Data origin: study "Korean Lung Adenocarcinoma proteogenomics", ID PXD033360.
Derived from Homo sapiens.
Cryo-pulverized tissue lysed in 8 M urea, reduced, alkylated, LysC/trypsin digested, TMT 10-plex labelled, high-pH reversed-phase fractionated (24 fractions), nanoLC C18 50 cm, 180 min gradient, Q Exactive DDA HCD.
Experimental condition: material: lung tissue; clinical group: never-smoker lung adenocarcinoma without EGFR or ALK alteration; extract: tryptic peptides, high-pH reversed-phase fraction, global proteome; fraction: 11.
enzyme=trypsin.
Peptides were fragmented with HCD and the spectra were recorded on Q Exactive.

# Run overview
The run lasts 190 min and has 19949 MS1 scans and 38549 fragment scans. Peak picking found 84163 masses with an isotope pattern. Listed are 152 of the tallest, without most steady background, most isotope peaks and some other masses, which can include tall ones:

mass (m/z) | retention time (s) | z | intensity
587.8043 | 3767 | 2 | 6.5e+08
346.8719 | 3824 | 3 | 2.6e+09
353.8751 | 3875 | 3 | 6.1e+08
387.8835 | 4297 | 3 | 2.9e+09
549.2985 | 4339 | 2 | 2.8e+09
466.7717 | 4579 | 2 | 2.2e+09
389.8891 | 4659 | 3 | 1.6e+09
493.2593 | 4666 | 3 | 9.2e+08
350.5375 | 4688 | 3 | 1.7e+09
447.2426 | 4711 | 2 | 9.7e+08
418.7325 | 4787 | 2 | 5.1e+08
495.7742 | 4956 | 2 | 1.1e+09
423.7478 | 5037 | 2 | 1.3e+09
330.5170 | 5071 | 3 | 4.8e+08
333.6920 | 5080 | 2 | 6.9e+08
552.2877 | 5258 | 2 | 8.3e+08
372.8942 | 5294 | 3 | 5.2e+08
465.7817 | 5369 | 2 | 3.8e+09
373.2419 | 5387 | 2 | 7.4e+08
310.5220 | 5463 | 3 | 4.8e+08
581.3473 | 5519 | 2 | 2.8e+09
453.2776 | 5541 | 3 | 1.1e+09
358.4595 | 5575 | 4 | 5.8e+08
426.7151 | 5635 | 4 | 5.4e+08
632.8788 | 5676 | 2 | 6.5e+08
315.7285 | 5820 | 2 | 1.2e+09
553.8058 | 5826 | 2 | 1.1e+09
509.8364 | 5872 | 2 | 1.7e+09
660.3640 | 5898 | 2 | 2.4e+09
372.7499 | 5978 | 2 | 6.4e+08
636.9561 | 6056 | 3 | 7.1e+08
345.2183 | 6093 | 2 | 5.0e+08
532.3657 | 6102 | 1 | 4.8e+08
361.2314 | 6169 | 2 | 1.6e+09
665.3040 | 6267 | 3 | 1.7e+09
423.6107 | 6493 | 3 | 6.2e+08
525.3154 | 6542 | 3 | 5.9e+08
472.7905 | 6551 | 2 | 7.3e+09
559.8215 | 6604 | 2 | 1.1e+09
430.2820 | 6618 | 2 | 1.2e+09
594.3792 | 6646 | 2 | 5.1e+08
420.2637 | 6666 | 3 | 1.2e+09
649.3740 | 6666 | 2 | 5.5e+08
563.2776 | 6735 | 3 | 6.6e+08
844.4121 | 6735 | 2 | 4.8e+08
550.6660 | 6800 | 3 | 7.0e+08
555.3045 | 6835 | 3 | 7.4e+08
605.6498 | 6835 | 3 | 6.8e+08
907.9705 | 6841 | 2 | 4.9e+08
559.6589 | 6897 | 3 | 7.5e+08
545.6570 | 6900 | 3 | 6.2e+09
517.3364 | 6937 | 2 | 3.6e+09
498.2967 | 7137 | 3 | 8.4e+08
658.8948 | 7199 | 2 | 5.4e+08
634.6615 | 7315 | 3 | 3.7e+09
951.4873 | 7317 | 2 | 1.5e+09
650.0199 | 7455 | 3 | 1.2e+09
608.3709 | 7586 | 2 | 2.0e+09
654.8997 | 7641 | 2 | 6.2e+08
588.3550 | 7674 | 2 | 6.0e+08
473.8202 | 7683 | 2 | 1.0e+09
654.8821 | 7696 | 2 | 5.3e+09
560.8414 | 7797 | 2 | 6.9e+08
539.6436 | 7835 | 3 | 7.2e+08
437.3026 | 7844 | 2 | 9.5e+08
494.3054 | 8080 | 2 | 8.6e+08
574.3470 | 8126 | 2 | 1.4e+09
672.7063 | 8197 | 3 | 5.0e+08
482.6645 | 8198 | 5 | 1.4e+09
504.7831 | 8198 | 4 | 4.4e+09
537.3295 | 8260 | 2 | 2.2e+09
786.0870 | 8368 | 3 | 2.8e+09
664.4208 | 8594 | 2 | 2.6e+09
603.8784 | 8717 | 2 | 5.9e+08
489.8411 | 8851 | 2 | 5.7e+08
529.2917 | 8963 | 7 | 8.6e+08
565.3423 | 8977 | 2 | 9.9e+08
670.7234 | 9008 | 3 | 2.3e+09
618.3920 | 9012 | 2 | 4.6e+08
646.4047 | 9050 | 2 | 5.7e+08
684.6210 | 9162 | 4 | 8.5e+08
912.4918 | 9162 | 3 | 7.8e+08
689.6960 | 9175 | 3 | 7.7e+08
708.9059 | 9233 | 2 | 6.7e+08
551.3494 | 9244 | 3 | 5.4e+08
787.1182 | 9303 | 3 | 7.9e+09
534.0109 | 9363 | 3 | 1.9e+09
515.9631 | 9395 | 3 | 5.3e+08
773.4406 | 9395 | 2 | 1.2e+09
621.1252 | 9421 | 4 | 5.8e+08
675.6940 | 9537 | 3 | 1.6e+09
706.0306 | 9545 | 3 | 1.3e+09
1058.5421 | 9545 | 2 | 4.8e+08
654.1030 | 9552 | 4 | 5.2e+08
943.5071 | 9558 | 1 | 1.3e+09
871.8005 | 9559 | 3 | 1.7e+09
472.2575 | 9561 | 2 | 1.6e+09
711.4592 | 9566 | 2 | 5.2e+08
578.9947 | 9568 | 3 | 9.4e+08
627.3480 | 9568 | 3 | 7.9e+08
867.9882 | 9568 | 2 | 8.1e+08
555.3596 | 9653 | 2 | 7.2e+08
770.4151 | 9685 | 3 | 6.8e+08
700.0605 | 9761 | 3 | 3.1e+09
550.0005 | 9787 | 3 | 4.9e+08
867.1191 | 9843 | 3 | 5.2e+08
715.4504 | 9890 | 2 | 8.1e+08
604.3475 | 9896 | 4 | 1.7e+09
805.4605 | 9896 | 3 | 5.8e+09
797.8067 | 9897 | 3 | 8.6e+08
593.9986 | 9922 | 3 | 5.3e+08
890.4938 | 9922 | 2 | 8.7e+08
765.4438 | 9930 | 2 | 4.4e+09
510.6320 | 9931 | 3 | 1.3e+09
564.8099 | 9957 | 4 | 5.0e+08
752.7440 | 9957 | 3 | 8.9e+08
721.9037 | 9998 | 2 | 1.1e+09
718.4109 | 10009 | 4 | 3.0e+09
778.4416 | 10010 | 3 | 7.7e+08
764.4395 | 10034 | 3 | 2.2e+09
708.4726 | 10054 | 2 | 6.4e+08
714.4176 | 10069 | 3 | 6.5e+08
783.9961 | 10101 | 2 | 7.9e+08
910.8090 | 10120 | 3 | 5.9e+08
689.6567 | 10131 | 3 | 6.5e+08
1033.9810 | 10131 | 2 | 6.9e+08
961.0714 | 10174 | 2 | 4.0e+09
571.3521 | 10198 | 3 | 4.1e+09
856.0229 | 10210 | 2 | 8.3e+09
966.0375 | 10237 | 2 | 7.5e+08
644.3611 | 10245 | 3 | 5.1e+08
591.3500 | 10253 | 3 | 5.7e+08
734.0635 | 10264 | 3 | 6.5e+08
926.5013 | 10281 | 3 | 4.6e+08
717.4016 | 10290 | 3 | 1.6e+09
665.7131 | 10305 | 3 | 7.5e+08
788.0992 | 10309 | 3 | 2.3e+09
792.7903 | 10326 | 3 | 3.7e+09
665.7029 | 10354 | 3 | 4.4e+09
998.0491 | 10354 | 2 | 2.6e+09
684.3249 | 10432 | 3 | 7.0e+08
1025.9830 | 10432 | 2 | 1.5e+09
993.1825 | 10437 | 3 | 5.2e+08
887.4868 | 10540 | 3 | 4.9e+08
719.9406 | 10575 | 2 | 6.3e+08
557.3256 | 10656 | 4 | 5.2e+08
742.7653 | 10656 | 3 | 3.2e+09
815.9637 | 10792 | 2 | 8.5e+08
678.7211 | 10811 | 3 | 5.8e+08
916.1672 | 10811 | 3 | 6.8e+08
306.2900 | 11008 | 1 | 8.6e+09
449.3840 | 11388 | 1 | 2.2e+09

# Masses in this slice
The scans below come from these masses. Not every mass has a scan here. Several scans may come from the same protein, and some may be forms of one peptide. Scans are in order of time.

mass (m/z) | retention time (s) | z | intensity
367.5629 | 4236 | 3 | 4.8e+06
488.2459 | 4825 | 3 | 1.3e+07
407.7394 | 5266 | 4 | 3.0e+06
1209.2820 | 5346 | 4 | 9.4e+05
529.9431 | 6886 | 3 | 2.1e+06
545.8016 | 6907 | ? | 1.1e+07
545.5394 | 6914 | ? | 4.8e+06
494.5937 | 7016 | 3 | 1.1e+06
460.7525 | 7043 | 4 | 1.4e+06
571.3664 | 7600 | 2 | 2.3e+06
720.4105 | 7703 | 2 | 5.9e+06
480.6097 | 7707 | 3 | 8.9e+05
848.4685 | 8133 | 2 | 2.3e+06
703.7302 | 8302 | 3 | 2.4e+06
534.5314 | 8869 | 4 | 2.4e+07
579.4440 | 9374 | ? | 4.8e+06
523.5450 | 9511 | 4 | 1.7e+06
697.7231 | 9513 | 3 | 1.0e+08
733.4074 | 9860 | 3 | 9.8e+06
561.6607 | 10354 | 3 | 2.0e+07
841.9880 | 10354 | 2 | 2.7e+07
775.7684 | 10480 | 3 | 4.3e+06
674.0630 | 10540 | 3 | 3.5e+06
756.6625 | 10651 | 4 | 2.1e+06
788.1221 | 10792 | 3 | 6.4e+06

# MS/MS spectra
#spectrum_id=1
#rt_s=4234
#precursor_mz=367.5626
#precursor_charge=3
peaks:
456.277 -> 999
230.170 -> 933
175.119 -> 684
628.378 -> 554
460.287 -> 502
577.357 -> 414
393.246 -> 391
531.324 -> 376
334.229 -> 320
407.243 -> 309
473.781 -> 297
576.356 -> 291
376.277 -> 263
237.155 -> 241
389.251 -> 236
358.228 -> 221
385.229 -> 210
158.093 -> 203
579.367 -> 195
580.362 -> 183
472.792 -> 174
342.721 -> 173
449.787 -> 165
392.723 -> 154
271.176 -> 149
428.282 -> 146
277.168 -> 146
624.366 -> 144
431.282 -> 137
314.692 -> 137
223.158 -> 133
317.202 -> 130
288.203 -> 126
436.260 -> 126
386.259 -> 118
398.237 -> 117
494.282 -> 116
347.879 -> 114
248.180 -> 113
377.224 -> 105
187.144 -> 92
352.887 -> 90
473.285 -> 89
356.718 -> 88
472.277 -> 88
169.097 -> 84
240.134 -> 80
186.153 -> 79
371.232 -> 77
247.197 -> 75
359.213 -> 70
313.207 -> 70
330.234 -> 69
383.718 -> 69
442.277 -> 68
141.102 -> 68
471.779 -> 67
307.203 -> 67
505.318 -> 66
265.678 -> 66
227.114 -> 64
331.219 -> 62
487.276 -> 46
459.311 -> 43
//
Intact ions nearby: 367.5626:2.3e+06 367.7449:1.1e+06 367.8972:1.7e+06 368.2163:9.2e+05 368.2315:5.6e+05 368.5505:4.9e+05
Likeliest peptide: [+229.1629]-SRPAATLR
Estimated confidence: almost certain, 99%
Source protein: Cell adhesion molecule 4 (CADM4, Q8NFZ8)
Peak labels: 141.102 = PA-CO internal, 158.093 = y1-NH3, 169.097 = PA internal, 175.119 = y1, 230.170 = intact tag, 237.155 = b2^2+, 240.134 = PAA internal, 271.176 = y2-NH3, 277.168 = b3-NH3^2+, 288.203 = y2, 314.692 = y6^2+, 317.202 = b1, 356.718 = b5^2+, 389.251 = y3, 398.237 = b6-H2O^2+, 407.243 = b6^2+, 442.277 = y4-H2O, 456.277 = b2-NH3, 460.287 = y4, 531.324 = y5, 624.366 = b4-NH3, 628.378 = y6

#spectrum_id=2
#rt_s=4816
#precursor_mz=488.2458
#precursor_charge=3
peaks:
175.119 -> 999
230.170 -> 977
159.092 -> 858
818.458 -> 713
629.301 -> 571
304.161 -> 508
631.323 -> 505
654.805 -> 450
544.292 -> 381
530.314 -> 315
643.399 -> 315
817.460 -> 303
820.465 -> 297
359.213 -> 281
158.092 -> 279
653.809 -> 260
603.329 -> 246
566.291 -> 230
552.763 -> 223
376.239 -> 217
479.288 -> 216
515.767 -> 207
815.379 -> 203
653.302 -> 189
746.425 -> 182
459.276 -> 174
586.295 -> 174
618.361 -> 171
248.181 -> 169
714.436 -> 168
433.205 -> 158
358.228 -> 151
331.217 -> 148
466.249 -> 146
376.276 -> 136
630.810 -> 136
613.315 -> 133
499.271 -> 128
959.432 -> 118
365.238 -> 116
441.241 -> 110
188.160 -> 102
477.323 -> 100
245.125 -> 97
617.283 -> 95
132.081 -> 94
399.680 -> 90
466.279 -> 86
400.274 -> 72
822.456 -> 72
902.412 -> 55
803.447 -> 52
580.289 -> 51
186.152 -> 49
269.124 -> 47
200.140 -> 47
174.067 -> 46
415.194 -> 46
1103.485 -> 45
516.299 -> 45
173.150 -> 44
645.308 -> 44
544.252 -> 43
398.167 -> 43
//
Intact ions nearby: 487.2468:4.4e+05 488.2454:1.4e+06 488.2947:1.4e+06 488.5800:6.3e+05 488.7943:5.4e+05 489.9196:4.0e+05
Likeliest peptide: [+229.1629]-EQGSWGREER
Estimated confidence: almost certain, 99%
Source protein: Galectin-7 (LGALS7, P47929)
Peak labels: 158.092 = y1-NH3, 159.092 = imm W, 175.119 = y1, 230.170 = intact tag, 304.161 = y2, 331.217 = a1, 359.213 = b1, 415.194 = y3-H2O, 433.205 = y3, 459.276 = a2, 515.767 = b7^2+, 516.299 = a3, 544.252 = y9-NH3^2+, 544.292 = b3, 552.763 = y9^2+, 580.289 = b8^2+, 603.329 = a4, 613.315 = b4-H2O, 629.301 = y5-NH3, 631.323 = b4, 815.379 = y6-NH3, 902.412 = y7-NH3, 959.432 = y8-NH3
Likely also present: [+229.1629]-QTALASR, 2+, precursor 488.29. Ions: 530.314 = b3, 618.361 = y6, 643.399 = b4, 714.436 = b5

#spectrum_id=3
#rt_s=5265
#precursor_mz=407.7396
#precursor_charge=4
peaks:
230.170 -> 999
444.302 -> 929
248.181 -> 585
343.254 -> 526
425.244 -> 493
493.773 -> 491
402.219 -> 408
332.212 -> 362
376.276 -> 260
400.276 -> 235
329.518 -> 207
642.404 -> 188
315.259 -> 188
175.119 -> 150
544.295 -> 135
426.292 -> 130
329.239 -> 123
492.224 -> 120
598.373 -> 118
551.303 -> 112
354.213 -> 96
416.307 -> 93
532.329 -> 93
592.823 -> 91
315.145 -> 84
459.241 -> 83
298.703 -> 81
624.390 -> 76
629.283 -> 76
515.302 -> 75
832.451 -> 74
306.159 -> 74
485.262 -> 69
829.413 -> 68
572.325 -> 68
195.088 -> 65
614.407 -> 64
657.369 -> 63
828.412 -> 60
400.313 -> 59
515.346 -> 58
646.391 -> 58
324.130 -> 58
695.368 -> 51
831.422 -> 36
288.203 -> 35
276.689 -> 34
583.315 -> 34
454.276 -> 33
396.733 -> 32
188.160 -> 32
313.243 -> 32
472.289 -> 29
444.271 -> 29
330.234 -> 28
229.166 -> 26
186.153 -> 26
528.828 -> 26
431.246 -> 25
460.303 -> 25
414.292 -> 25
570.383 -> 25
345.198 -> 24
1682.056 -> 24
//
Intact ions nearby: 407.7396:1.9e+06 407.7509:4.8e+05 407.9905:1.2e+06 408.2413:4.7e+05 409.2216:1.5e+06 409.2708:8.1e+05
Likeliest peptide: [+229.1629]-LTPTHGEMRK[+229.1629]
Estimated confidence: almost certain, 99%
Source protein: ATP-binding cassette sub-family F member 1 (ABCF1, Q8NE71)
Peak labels: 195.088 = HG internal, 230.170 = intact tag, 315.259 = a1, 324.130 = HGE internal, 329.518 = y6^3+, 332.212 = y3^2+, 343.254 = b1, 376.276 = y1, 396.733 = y4^2+, 416.307 = a2, 425.244 = y5^2+, 426.292 = b2-H2O, 444.302 = b2, 485.262 = y6-NH3^2+, 493.773 = y6^2+, 515.346 = y2-NH3, 544.295 = y7^2+, 592.823 = y8^2+, 614.407 = a4, 624.390 = b4-H2O, 642.404 = b4, 646.391 = y3-NH3, 832.451 = y5-NH3

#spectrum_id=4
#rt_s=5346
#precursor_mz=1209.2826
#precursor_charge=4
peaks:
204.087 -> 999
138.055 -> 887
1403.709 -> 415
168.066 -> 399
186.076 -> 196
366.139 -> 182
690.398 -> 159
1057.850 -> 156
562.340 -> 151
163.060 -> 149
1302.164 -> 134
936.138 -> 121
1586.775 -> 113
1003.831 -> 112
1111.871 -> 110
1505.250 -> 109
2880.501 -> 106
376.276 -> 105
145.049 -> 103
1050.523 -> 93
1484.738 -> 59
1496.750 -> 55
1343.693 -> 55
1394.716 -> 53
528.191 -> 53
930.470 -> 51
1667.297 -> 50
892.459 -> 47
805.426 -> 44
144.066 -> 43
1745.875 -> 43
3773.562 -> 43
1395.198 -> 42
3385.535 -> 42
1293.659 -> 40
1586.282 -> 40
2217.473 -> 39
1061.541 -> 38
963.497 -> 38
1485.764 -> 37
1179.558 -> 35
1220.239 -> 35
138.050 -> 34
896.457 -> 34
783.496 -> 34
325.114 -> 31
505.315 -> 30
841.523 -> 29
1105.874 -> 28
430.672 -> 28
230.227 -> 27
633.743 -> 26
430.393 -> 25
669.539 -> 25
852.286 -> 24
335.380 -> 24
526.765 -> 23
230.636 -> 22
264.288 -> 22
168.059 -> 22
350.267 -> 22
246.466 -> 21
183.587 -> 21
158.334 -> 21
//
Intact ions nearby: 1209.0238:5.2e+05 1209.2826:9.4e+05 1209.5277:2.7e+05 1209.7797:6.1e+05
Likeliest peptide: [+229.1629]-NGTRAEPPLNASASDQGEK[+229.1629] plus an N-glycan near 2434 Da; its composition is open
Estimated confidence: highly likely, 90%
Source protein: Hypoxia up-regulated protein 1 (HYOU1, Q9Y4L1)
Peak labels: 138.055 = HexNAc fragment, 144.066 = HexNAc fragment, 168.066 = HexNAc-2H2O, 186.076 = HexNAc-H2O, 204.087 = HexNAc, 366.139 = HexHexNAc, 376.276 = y1, 505.315 = y2, 528.191 = Hex2HexNAc, 562.340 = y3, 690.398 = y4, 805.426 = y5, 892.459 = y6, 936.138 = Y2^3+, 963.497 = y7, 1050.523 = y8, 1302.164 = Y1^2+, 1403.709 = Y2^2+, 1484.738 = Y3^2+

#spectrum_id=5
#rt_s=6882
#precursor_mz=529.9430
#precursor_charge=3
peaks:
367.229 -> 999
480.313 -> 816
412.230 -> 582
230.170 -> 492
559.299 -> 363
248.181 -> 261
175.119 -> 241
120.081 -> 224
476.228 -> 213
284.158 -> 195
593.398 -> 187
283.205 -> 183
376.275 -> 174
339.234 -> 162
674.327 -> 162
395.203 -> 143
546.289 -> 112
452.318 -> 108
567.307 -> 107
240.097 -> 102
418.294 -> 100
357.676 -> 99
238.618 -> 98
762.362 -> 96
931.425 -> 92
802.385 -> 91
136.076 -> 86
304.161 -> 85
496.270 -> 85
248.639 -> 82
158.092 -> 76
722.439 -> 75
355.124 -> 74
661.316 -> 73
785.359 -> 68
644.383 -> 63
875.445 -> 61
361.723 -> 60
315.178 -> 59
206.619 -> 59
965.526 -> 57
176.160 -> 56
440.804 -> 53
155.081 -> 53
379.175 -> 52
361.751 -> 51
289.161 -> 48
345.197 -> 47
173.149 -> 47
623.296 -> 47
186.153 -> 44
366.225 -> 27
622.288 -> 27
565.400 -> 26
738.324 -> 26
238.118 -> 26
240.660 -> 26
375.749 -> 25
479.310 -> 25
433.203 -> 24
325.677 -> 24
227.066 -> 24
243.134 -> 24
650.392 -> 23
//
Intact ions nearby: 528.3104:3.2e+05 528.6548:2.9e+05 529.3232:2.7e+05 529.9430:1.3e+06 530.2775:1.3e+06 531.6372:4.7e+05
Likeliest peptide: [+229.1629]-HLIEQDFPGM[+15.9949]R
Estimated confidence: almost certain, 99%
Source protein: EH domain-containing protein 1 (EHD1, Q9H4M9)
Peak labels: 120.081 = imm F, 155.081 = PG internal, 158.092 = y1-NH3, 175.119 = y1, 206.619 = y4-CH4SO^2+, 230.170 = intact tag, 238.618 = y4^2+, 240.660 = b2^2+, 243.134 = IE internal, 315.178 = y3-CH4SO, 339.234 = a1, 361.723 = b4^2+, 367.229 = b1, 379.175 = y3, 412.230 = y4-CH4SO, 452.318 = a2, 476.228 = y4, 480.313 = b2, 559.299 = y5-CH4SO, 565.400 = a3, 593.398 = b3, 623.296 = y5, 674.327 = y6-CH4SO, 722.439 = b4, 738.324 = y6, 802.385 = y7-CH4SO, 931.425 = y8-CH4SO, 965.526 = b6

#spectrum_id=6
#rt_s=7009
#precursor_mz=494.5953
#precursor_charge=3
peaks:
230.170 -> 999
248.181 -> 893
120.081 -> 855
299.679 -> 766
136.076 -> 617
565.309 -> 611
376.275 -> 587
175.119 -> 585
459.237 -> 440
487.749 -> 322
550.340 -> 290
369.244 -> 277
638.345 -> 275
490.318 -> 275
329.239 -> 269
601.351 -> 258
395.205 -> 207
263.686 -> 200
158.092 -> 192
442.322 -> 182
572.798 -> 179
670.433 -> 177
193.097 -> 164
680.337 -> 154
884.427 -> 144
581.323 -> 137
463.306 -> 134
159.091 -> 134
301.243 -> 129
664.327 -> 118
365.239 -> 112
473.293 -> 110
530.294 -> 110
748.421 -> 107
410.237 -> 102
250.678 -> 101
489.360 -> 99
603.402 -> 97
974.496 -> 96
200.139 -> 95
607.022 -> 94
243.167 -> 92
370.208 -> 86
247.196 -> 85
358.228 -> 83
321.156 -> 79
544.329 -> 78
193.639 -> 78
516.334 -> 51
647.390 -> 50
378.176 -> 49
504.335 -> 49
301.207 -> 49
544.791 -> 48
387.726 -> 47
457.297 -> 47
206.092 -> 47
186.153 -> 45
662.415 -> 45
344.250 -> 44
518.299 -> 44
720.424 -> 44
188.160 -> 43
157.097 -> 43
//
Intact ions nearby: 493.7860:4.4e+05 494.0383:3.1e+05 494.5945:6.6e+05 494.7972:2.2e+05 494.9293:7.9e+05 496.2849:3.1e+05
Likeliest peptide: [+229.1629]-RPDGFDGLGYR
Estimated confidence: almost certain, 99%
Source protein: Mitochondrial outer membrane protein SLC25A46 (SLC25A46, Q96AG3)
Peak labels: 120.081 = imm F, 136.076 = imm Y, 158.092 = y1-NH3, 175.119 = y1, 193.639 = b1^2+, 230.170 = intact tag, 299.679 = b3^2+, 321.156 = y2-NH3, 378.176 = y3-NH3, 395.205 = y3, 459.237 = b6^2+, 487.749 = b7^2+, 565.309 = y5, 572.798 = b9^2+, 581.323 = b3-NH3, 638.345 = b4-NH3, 680.337 = y6, 884.427 = y8, 974.496 = b7

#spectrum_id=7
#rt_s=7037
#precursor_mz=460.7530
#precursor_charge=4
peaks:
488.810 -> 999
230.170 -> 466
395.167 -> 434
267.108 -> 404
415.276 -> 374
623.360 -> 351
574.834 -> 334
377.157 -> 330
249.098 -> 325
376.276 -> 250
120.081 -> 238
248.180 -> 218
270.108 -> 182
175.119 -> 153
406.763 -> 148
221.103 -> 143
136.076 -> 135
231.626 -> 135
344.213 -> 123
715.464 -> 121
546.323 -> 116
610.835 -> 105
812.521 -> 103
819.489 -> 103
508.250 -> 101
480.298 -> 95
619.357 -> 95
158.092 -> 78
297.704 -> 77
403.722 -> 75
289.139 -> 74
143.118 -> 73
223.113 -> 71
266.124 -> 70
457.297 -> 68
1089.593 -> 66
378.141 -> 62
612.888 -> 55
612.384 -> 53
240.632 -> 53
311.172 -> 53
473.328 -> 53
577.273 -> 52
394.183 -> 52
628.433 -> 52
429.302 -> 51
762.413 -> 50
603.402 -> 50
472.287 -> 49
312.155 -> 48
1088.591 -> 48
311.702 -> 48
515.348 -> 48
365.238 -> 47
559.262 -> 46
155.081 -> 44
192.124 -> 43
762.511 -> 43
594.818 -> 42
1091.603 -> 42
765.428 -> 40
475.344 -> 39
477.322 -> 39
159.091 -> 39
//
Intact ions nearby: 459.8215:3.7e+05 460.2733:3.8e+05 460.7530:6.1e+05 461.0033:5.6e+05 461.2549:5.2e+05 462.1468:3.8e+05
Likeliest peptide: EHQISPGDFPSLRK[+229.1629]
Estimated confidence: almost certain, 99%
Source protein: EH domain-containing protein 1 (EHD1, Q9H4M9)
Peak labels: 120.081 = imm F, 155.081 = PG internal, 230.170 = intact tag, 249.098 = b2-H2O, 266.124 = HQ internal, 267.108 = b2, 270.108 = PGD internal, 289.139 = b5-H2O^2+, 376.276 = y1, 377.157 = b3-H2O, 378.141 = b3-NH3, 395.167 = b3, 406.763 = y5-NH3^2+, 415.276 = y5^2+, 480.298 = y6-NH3^2+, 488.810 = y6^2+, 508.250 = b4, 515.348 = y2-NH3, 546.323 = y7^2+, 574.834 = y8^2+, 577.273 = b5-H2O, 623.360 = y9^2+, 628.433 = y3-NH3, 715.464 = y4-NH3, 812.521 = y5-NH3

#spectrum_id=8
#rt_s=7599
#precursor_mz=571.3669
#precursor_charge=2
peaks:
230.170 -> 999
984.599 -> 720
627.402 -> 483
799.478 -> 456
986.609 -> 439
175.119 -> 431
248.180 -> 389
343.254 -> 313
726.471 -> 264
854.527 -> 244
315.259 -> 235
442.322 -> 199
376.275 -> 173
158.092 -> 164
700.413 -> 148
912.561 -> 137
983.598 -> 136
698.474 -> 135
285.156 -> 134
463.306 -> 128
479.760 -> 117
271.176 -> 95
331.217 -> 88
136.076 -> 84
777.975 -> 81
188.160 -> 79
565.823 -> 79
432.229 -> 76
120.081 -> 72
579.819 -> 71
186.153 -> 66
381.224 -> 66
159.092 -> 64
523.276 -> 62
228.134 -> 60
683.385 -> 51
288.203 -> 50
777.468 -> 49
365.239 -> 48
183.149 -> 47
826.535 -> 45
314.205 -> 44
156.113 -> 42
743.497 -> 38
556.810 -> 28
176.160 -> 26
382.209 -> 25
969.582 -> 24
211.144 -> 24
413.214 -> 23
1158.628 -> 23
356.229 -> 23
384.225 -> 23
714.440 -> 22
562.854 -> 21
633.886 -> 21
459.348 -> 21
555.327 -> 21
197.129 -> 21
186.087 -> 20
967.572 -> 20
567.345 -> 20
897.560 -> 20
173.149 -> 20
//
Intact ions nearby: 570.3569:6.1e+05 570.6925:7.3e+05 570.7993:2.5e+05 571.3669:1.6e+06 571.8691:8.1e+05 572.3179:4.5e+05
Likeliest peptide: [+229.1629]-IVQGVQLR
Estimated confidence: almost certain, 99%
Source protein: Brain-specific serine protease 4 (PRSS22, Q9GZN4)
Peak labels: 158.092 = y1-NH3, 175.119 = y1, 230.170 = intact tag, 271.176 = y2-NH3, 285.156 = VQG internal, 288.203 = y2, 315.259 = a1, 343.254 = b1, 384.225 = VQGV internal, 413.214 = QGVQ internal, 442.322 = b2, 555.327 = y5-NH3, 562.854 = prec-NH3^2+, 627.402 = b4, 683.385 = y6-NH3, 698.474 = a5, 700.413 = y6, 726.471 = b5, 799.478 = y7, 826.535 = a6, 854.527 = b6

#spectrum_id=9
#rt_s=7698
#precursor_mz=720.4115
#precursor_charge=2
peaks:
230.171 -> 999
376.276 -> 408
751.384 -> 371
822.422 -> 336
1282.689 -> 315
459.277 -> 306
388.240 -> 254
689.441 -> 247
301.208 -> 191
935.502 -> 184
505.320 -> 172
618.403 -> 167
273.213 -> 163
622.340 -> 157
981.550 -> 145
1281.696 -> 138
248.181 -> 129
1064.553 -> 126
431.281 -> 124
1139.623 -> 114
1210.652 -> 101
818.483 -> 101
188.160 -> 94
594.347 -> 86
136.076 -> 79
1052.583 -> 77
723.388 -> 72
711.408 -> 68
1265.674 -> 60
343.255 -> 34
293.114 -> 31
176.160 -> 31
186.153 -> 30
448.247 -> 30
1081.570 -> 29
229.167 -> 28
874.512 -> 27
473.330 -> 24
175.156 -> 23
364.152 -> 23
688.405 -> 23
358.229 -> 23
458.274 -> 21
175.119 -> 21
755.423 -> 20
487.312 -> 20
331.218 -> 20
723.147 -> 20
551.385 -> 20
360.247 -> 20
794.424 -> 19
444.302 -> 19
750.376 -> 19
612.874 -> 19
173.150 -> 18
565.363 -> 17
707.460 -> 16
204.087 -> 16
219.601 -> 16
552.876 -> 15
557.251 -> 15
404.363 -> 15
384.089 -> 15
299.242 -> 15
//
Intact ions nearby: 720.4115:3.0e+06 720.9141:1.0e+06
Likeliest peptide: [+229.1629]-ASAYEALEK[+229.1629]
Estimated confidence: almost certain, 99%
Source protein: Mitochondrial import receptor subunit TOM34 (TOMM34, Q15785)
Peak labels: 136.076 = imm Y, 230.171 = intact tag, 273.213 = a1, 293.114 = YE internal, 301.208 = b1, 360.247 = a2, 364.152 = AYE internal, 376.276 = y1, 388.240 = b2, 431.281 = a3, 459.277 = b3, 487.312 = y2-H2O, 505.320 = y2, 594.347 = a4, 618.403 = y3, 622.340 = b4, 689.441 = y4, 711.408 = prec-H2O^2+, 723.388 = a5, 751.384 = b5, 794.424 = a6, 818.483 = y5, 822.422 = b6, 935.502 = b7, 981.550 = y6, 1052.583 = y7, 1064.553 = b8, 1139.623 = y8

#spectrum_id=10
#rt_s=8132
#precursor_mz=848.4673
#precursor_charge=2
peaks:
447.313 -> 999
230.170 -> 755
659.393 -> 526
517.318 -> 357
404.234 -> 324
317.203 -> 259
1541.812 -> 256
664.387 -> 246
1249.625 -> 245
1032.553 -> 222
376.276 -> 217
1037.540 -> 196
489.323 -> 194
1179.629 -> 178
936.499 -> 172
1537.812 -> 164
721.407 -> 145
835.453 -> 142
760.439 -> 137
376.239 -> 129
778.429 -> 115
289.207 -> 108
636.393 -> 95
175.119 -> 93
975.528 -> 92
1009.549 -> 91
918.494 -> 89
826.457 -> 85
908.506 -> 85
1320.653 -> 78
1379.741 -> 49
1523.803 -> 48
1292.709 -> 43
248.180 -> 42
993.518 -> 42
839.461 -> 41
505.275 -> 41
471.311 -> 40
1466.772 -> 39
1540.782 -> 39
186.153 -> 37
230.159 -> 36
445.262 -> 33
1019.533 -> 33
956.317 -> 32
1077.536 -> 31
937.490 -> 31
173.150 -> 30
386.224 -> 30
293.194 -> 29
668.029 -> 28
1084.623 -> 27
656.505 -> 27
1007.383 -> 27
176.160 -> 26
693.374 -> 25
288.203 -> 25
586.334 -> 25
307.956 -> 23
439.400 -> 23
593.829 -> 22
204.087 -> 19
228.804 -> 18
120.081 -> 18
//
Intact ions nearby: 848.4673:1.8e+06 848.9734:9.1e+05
Likeliest peptide: [+229.1629]-SSLFGGGTTPDAK[+229.1629]
Estimated confidence: almost certain, 99%
Source protein: Hypoxia up-regulated protein 1 (HYOU1, Q9Y4L1)
Peak labels: 120.081 = imm F, 230.170 = intact tag, 289.207 = a1, 317.203 = b1, 376.239 = a2, 376.276 = y1, 386.224 = b2-H2O, 404.234 = b2, 447.313 = y2, 489.323 = a3, 517.318 = b3, 636.393 = a4, 659.393 = y4, 664.387 = b4, 721.407 = b5, 760.439 = y5, 778.429 = b6, 835.453 = b7, 839.461 = prec-H2O^2+, 908.506 = a8, 936.499 = b8, 975.528 = y8, 1009.549 = a9, 1019.533 = b9-H2O, 1032.553 = y9, 1037.540 = b9, 1179.629 = y10, 1249.625 = b11, 1292.709 = y11, 1320.653 = b12, 1379.741 = y12

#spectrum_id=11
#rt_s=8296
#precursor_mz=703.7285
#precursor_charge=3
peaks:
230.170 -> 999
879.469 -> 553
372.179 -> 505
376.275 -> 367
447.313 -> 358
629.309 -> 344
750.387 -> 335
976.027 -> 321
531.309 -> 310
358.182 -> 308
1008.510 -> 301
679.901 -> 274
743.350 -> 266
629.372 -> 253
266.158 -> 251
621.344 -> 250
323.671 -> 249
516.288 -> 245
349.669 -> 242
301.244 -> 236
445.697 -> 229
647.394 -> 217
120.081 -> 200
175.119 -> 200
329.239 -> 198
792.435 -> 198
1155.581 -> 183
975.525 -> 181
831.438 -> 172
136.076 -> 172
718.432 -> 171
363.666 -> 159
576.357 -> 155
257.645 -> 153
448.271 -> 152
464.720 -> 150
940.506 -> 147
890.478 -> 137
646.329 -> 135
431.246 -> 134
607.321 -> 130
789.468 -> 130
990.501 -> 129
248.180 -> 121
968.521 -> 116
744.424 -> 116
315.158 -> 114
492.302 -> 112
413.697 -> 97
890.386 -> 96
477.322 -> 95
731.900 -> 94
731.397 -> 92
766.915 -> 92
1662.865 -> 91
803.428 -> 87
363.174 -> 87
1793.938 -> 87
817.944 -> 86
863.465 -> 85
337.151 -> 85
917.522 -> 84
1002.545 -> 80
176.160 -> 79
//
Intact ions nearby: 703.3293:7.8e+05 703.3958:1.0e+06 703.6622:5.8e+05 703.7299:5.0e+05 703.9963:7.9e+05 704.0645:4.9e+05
Likeliest peptide: [+229.1629]-VYEELRATGAAAAEAK[+229.1629] via the M+1 peak
Estimated confidence: almost certain, 99%
Source protein: ATP-binding cassette sub-family F member 1 (ABCF1, Q8NE71)
Peak labels: 136.076 = imm Y, 230.170 = intact tag, 301.244 = a1, 329.239 = b1, 372.179 = EEL internal, 376.275 = y1, 447.313 = y2, 492.302 = b2, 576.357 = y3, 621.344 = b3, 647.394 = y4, 679.901 = y12^2+, 718.432 = y5, 731.397 = b12^2+, 731.900 = b12^2+ M+1, 744.424 = y13^2+, 750.387 = b4, 766.915 = b13^2+, 789.468 = y6, 831.438 = b14^2+, 863.465 = b5, 890.478 = y15^2+, 917.522 = y8, 1002.545 = b6-NH3

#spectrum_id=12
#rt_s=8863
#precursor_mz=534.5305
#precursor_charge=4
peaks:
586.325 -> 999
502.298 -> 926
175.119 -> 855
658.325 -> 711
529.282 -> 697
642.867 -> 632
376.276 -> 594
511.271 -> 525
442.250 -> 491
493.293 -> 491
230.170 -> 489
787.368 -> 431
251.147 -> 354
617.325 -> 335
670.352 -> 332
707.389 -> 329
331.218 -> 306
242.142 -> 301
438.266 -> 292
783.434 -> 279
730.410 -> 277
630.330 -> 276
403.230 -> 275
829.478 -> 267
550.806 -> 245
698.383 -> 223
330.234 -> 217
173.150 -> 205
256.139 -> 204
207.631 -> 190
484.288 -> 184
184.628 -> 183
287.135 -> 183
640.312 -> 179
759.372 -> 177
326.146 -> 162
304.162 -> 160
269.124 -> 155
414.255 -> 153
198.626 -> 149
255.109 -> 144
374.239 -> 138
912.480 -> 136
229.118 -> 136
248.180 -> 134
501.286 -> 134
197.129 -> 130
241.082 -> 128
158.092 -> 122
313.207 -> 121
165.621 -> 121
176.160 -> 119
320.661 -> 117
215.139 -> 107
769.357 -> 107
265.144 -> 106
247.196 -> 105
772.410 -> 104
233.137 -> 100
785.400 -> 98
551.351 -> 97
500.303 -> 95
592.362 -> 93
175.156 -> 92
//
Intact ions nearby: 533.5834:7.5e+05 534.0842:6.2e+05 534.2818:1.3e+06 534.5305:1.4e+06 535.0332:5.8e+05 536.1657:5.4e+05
Likeliest peptide: [+229.1629]-M[+15.9949]ESEELADRVLDVVER
Estimated confidence: highly likely, 90%
Source protein: Ectonucleoside triphosphate diphosphohydrolase 1 (ENTPD1, P49961)
Peak labels: 158.092 = y1-NH3, 175.119 = y1, 230.170 = intact tag, 287.135 = y2-NH3, 304.162 = y2, 403.230 = y3, 442.250 = b2-CH4SO, 484.288 = y4-H2O, 493.293 = y8^2+, 502.298 = y4, 529.282 = b3-CH4SO, 550.806 = y9^2+, 586.325 = y10^2+, 617.325 = y5, 642.867 = y11^2+, 658.325 = b4-CH4SO, 698.383 = y12-H2O^2+, 707.389 = y12^2+, 730.410 = y6, 787.368 = b5-CH4SO, 829.478 = y7

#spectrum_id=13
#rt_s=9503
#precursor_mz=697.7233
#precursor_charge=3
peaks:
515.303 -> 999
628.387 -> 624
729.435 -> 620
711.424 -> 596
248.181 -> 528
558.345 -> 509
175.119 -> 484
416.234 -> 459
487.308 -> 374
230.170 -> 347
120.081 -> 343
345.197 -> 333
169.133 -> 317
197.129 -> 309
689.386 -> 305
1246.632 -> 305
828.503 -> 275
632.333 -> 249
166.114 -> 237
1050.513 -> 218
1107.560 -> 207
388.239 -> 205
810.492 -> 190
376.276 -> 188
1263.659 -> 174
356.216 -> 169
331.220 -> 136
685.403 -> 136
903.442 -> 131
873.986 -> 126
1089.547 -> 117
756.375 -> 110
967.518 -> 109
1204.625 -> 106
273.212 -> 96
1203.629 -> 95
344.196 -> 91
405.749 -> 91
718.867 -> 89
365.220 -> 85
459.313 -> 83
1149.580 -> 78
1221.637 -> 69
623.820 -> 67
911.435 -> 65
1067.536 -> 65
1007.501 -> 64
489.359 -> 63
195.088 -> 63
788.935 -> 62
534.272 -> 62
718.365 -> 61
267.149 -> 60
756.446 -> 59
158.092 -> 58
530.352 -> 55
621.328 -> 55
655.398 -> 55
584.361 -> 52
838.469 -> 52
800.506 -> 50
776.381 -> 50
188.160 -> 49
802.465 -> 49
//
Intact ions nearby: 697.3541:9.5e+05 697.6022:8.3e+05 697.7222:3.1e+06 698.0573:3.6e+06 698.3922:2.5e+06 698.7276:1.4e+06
Likeliest peptide: [+229.1629]-DAVITVPVFFNQAERR
Estimated confidence: almost certain, 99%
Source protein: Hypoxia up-regulated protein 1 (HYOU1, Q9Y4L1)
Peak labels: 120.081 = imm F, 158.092 = y1-NH3, 166.114 = y2^2+, 169.133 = VP-CO internal, 175.119 = y1, 197.129 = VP internal, 230.170 = intact tag, 331.220 = y2, 344.196 = PVF internal, 345.197 = b1, 388.239 = a2, 416.234 = b2, 487.308 = a3, 515.303 = b3, 534.272 = y8^2+, 623.820 = y10-NH3^2+, 628.387 = b4, 632.333 = y10^2+, 711.424 = b5-H2O, 729.435 = b5, 756.375 = y6-NH3, 788.935 = y13^2+, 800.506 = a6, 810.492 = b6-H2O, 828.503 = b6, 838.469 = y14^2+, 873.986 = y15^2+, 903.442 = y7-NH3, 1050.513 = y8-NH3, 1067.536 = y8, 1149.580 = y9-NH3, 1246.632 = y10-NH3, 1263.659 = y10

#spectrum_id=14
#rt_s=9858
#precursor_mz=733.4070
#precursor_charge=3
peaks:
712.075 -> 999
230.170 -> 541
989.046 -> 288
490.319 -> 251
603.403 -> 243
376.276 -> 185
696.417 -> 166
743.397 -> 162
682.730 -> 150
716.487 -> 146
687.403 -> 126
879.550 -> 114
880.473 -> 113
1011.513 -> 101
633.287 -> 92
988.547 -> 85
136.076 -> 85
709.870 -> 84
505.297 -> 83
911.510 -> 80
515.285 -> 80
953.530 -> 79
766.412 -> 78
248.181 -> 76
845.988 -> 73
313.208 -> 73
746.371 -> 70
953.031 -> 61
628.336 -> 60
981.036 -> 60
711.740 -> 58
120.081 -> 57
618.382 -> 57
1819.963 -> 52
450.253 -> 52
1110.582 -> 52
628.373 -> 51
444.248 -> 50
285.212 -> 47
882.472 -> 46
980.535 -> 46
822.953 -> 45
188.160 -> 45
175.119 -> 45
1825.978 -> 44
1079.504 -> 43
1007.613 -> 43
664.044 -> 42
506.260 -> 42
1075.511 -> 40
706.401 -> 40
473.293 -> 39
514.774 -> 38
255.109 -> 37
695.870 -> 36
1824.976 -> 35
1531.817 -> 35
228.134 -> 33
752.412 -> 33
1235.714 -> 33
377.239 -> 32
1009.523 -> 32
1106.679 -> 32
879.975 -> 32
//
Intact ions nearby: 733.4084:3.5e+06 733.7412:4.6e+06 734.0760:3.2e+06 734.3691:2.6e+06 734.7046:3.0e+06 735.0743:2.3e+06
Likeliest peptide: [+229.1629]-M[+15.9949]MALDREVQYLLNK[+229.1629]
Estimated confidence: highly likely, 90%
Other possibilities: [+229.1629]-MM[+15.9949]ALDREVQYLLNK[+229.1629] (less likely, 5%)
Localization is not certain.
Source protein: Hypoxia up-regulated protein 1 (HYOU1, Q9Y4L1)
Peak labels under the best match: 136.076 = imm Y, 230.170 = intact tag, 376.276 = y1, 444.248 = b2-CH4SO, 473.293 = y2-NH3, 490.319 = y2, 515.285 = b3-CH4SO, 603.403 = y3, 628.373 = b4-CH4SO, 687.403 = y9-H2O^2+, 696.417 = y9^2+, 712.075 = prec-CH4SO^3+, 716.487 = y4, 743.397 = b5-CH4SO, 845.988 = y12^2+, 879.550 = y5, 911.510 = y13^2+, 1007.613 = y6, 1075.511 = b7-NH3, 1106.679 = y7, 1235.714 = y8, 1531.817 = b11-CH4SO

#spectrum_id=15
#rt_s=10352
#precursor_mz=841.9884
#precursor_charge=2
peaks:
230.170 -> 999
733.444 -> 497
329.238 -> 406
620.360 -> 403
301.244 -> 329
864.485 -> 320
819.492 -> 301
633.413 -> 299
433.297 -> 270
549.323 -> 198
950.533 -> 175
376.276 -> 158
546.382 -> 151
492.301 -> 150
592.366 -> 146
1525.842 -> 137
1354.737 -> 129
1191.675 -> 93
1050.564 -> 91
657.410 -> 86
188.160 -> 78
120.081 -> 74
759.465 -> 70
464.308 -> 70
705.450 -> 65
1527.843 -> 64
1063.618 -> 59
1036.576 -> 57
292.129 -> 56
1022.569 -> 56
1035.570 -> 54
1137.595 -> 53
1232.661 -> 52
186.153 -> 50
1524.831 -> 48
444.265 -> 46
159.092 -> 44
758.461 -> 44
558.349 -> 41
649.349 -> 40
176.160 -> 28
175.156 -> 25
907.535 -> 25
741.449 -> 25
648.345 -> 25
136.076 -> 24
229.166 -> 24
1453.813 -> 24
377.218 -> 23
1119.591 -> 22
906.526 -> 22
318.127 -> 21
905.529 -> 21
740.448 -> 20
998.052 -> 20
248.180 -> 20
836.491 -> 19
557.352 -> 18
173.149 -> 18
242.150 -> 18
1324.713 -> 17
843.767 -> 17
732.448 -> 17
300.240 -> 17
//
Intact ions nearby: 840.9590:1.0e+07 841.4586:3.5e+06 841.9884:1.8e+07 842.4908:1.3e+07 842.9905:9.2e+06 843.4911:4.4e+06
Likeliest peptide: [+229.1629]-VYGALMWSLGK[+229.1629]
Estimated confidence: almost certain, 99%
Source protein: EH domain-containing protein 1 (EHD1, Q9H4M9) (or a close relative)
Peak labels: 136.076 = imm Y, 159.092 = imm W, 230.170 = intact tag, 242.150 = GAL internal, 292.129 = YGA internal, 301.244 = a1, 318.127 = MW internal, 329.238 = b1, 376.276 = y1, 433.297 = y2, 464.308 = a2, 492.301 = b2, 546.382 = y3, 549.323 = b3, 592.366 = a4, 620.360 = b4, 633.413 = y4, 705.450 = a5, 733.444 = b5, 819.492 = y5, 836.491 = a6, 864.485 = b6, 950.533 = y6, 1022.569 = a7, 1050.564 = b7, 1063.618 = y7, 1119.591 = b8-H2O, 1137.595 = b8, 1191.675 = y9, 1232.661 = b9-H2O, 1354.737 = y10

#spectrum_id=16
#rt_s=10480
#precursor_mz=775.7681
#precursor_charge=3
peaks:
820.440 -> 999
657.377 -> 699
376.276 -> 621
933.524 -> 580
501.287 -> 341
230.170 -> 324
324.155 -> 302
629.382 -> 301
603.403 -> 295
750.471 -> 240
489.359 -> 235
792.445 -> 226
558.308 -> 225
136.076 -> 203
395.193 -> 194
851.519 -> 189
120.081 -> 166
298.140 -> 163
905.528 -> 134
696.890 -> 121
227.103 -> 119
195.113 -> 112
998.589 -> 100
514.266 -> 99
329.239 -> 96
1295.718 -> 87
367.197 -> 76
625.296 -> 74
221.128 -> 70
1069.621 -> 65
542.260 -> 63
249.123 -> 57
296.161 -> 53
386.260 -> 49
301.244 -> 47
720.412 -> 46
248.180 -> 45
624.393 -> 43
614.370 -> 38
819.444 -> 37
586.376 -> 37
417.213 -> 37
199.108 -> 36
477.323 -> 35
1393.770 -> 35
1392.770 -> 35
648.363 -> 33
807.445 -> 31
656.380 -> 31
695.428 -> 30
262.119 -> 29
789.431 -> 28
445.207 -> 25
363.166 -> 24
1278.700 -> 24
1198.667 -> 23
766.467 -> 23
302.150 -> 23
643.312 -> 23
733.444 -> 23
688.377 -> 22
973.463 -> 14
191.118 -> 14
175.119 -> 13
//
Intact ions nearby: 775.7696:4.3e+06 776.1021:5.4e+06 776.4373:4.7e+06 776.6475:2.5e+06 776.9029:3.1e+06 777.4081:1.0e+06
Likeliest peptide: [+229.1629]-VGDGVYLPPEAFTFNIK[+229.1629]
Estimated confidence: almost certain, 99%
Source protein: Isoform 2 of DNA (cytosine-5)-methyltransferase 1 (DNMT1, P26358-2) (or a close relative)
Peak labels: 120.081 = imm F, 136.076 = imm Y, 195.113 = PP internal, 199.108 = PE-CO internal, 221.128 = FT-CO internal, 227.103 = PE internal, 230.170 = intact tag, 249.123 = FT internal, 262.119 = FN internal, 298.140 = PEA internal, 301.244 = a1, 324.155 = PPE internal, 329.239 = b1, 363.166 = TFN internal, 376.276 = y1, 386.260 = b2, 395.193 = PPEA internal, 445.207 = PEAF internal, 489.359 = y2, 501.287 = b3, 542.260 = PPEAF internal, 558.308 = b4, 586.376 = y3-NH3, 603.403 = y3, 629.382 = a5, 643.312 = PPEAFT internal, 648.363 = y9^2+, 657.377 = b5, 688.377 = y10-NH3^2+, 696.890 = y10^2+, 733.444 = y4-NH3, 750.471 = y4, 792.445 = a6, 820.440 = b6, 851.519 = y5, 905.528 = a7, 933.524 = b7, 998.589 = y6, 1069.621 = y7, 1198.667 = y8, 1278.700 = y9-NH3, 1295.718 = y9, 1392.770 = y10, 1393.770 = y10 M+1

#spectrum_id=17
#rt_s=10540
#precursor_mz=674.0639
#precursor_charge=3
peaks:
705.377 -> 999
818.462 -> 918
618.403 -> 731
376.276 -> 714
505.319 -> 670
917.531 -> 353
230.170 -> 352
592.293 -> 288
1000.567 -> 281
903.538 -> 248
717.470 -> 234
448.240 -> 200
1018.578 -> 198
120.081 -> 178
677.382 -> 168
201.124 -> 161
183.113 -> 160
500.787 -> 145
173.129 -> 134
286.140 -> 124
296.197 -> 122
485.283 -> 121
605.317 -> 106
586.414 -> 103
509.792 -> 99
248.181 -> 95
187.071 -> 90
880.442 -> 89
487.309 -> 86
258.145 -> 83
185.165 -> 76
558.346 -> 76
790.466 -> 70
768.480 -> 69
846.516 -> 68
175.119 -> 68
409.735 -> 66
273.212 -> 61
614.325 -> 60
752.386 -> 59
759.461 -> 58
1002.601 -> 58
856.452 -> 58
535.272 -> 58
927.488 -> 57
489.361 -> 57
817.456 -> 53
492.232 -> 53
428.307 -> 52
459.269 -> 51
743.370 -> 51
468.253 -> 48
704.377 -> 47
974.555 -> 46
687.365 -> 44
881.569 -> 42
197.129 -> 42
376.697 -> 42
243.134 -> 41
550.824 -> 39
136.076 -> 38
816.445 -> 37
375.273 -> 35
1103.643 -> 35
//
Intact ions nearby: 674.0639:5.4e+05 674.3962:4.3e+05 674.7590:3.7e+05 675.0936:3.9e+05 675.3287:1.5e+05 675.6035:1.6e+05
Likeliest peptide: [+229.1629]-W[+31.9898]SGLLVTVGEVLEK[+229.1629]
Estimated confidence: highly likely, 90%
Source protein: Protein PRRC1 (PRRC1, Q96M27)
Peak labels: 173.129 = VT-CO internal, 183.113 = VT-H2O internal, 187.071 = GE internal, 201.124 = VT internal, 230.170 = intact tag, 243.134 = LE internal, 258.145 = SGL internal, 286.140 = VGE internal, 376.276 = y1, 448.240 = b1, 487.309 = y2-H2O, 505.319 = y2, 535.272 = b2, 592.293 = b3, 618.403 = y3, 677.382 = a4, 687.365 = b4-H2O, 705.377 = b4, 717.470 = y4, 790.466 = a5, 818.462 = b5, 846.516 = y5, 903.538 = y6, 917.531 = b6, 1000.567 = b7-H2O, 1002.601 = y7, 1018.578 = b7, 1103.643 = y8

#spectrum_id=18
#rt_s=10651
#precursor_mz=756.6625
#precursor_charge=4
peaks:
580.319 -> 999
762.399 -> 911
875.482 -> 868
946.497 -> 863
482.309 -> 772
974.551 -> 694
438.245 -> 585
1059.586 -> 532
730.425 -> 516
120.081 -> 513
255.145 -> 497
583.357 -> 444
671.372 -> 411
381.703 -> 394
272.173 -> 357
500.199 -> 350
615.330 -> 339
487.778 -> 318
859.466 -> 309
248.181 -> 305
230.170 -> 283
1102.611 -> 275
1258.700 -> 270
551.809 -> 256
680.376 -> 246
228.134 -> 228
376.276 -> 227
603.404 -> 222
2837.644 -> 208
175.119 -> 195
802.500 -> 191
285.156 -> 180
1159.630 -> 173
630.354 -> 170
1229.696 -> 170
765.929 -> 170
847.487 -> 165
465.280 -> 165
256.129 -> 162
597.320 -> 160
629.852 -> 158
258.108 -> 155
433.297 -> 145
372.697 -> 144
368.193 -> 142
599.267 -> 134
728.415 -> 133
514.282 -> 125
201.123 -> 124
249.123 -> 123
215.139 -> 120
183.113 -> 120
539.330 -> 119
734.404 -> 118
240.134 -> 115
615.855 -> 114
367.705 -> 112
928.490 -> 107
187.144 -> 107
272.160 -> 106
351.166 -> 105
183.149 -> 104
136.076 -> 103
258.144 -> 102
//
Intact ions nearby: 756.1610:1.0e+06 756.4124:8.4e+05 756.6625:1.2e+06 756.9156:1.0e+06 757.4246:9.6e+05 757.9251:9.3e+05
Likeliest peptide: [+229.1629]-GM[+15.9949]GSTFIVQGVTLGAEGIISEFTPLPR via the M+1 peak
Estimated confidence: highly likely, 90%
Source protein: Mitochondrial outer membrane protein SLC25A46 (SLC25A46, Q96AG3)
Peak labels: 120.081 = imm F, 175.119 = y1, 230.170 = intact tag, 240.134 = GVT-H2O internal, 255.145 = y2-NH3, 258.108 = GAE internal, 258.144 = GVT internal, 272.160 = TLG internal, 272.173 = y2, 285.156 = VQG internal, 465.280 = y4-NH3, 482.309 = y4, 514.282 = b4-CH4SO, 583.357 = y5, 615.330 = b5-CH4SO, 730.425 = y6, 762.399 = b6-CH4SO, 859.466 = y7, 875.482 = b7-CH4SO, 928.490 = y8-H2O, 946.497 = y8, 974.551 = b8-CH4SO, 1059.586 = y9, 1102.611 = b9-CH4SO, 1159.630 = b10-CH4SO, 1229.696 = y11, 1258.700 = b11-CH4SO

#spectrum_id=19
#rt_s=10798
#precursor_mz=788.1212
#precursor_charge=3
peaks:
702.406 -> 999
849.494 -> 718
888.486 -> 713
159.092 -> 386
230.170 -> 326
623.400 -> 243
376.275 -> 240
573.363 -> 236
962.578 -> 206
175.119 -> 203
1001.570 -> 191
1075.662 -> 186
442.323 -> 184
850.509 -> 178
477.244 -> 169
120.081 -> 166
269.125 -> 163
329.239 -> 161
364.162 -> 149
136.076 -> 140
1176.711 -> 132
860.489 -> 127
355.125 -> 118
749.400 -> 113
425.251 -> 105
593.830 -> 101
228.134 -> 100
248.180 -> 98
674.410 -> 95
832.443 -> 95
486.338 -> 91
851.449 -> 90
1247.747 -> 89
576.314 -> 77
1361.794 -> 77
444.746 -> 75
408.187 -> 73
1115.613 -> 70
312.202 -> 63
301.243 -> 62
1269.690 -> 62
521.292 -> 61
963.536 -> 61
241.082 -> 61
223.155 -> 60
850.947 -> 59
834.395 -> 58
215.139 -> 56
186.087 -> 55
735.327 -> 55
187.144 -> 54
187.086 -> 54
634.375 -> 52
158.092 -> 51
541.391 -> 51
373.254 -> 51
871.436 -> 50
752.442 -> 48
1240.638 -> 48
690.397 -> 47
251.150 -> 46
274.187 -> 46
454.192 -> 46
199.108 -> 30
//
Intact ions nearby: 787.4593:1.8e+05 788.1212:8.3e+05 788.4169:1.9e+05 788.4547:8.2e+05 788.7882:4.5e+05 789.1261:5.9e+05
Likeliest peptide: [+229.1629]-VLMEWINATLLPEHIVVR
Estimated confidence: almost certain, 99%
Source protein: Gamma-parvin (PARVG, Q9HBI0)
Peak labels: 158.092 = y1-NH3, 159.092 = imm W, 175.119 = y1, 186.087 = NA internal, 187.144 = TL-CO internal, 215.139 = TL internal, 223.155 = HI-CO internal, 228.134 = IN internal, 230.170 = intact tag, 251.150 = HI internal, 274.187 = y2, 301.243 = a1, 312.202 = y5^2+, 329.239 = b1, 364.162 = PEH internal, 373.254 = y3, 425.251 = y7^2+, 442.323 = b2, 477.244 = LPEH internal, 486.338 = y4, 573.363 = b3, 576.314 = PEHIV internal, 623.400 = y5, 674.410 = a4, 702.406 = b4, 752.442 = y6, 849.494 = y7, 860.489 = a5, 888.486 = b5, 962.578 = y8, 1001.570 = b6, 1075.662 = y9, 1115.613 = b7, 1176.711 = y10, 1247.747 = y11, 1269.690 = b9-H2O, 1361.794 = y12

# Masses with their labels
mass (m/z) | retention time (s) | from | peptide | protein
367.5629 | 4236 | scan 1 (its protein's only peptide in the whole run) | [+229.1629]-SRPAATLR | CADM4 (rests on one peptide)
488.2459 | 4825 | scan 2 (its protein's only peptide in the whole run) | [+229.1629]-EQGSWGREER | LGALS7 (rests on one peptide)
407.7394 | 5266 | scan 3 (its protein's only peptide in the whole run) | [+229.1629]-LTPTHGEMRK[+229.1629] | ABCF1 (rests on one peptide)
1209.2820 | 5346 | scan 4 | [+229.1629]-NGTRAEPPLNASASDQGEK[+229.1629] carrying about 2434 Da of N-glycan of unsettled composition | HYOU1
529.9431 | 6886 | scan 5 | [+229.1629]-HLIEQDFPGM[+15.9949]R | EHD1
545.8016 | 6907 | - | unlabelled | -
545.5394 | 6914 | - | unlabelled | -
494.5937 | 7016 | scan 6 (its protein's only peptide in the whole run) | [+229.1629]-RPDGFDGLGYR | SLC25A46 (rests on one peptide)
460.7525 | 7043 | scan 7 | EHQISPGDFPSLRK[+229.1629] | EHD1
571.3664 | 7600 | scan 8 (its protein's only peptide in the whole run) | [+229.1629]-IVQGVQLR | PRSS22 (rests on one peptide)
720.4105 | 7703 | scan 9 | [+229.1629]-ASAYEALEK[+229.1629] | TOMM34
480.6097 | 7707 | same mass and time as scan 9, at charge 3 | [+229.1629]-ASAYEALEK[+229.1629] | TOMM34
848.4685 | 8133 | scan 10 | [+229.1629]-SSLFGGGTTPDAK[+229.1629] | HYOU1
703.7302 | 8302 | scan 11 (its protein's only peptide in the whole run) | [+229.1629]-VYEELRATGAAAAEAK[+229.1629] via the M+1 peak | ABCF1 (rests on one peptide)
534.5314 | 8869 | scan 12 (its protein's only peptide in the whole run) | [+229.1629]-M[+15.9949]ESEELADRVLDVVER | ENTPD1 (rests on one peptide)
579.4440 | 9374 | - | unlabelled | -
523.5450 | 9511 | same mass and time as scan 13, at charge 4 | [+229.1629]-DAVITVPVFFNQAERR | HYOU1
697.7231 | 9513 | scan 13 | [+229.1629]-DAVITVPVFFNQAERR | HYOU1
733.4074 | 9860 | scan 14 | [+229.1629]-M[+15.9949]MALDREVQYLLNK[+229.1629] (site uncertain) | HYOU1
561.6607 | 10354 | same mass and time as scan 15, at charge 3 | [+229.1629]-VYGALMWSLGK[+229.1629] | EHD1 (or a close relative)
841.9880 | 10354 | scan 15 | [+229.1629]-VYGALMWSLGK[+229.1629] | EHD1 (or a close relative)
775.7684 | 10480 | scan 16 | [+229.1629]-VGDGVYLPPEAFTFNIK[+229.1629] | DNMT1 (or a close relative)
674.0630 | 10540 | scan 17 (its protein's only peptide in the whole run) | [+229.1629]-W[+31.9898]SGLLVTVGEVLEK[+229.1629] | PRRC1 (rests on one peptide)
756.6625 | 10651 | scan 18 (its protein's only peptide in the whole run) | [+229.1629]-GM[+15.9949]GSTFIVQGVTLGAEGIISEFTPLPR via the M+1 peak | SLC25A46 (rests on one peptide)
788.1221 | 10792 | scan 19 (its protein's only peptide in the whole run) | [+229.1629]-VLMEWINATLLPEHIVVR | PARVG (rests on one peptide)

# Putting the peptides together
- Scans 3 and 11: 2 peptides of ATP-binding cassette sub-family F member 1 (ABCF1, Q8NE71). These scans cover residues 415-430 and 675-684 of its 845 residues.
- Scans 4, 10, 13 and 14: 4 peptides of Hypoxia up-regulated protein 1 (HYOU1, Q9Y4L1). These scans cover residues 171-186, 582-594, 895-908 and 922-940 of its 999 residues.
- Scans 5, 7 and 15: 3 peptides of EH domain-containing protein 1 (EHD1, Q9H4M9). These scans cover residues 77-87, 232-242 and 345-358 of its 534 residues. 1 of the peptides could also come from a close relative.
- Scans 6 and 18: 2 peptides of Mitochondrial outer membrane protein SLC25A46 (SLC25A46, Q96AG3). These scans cover residues 5-15 and 162-188 of its 418 residues.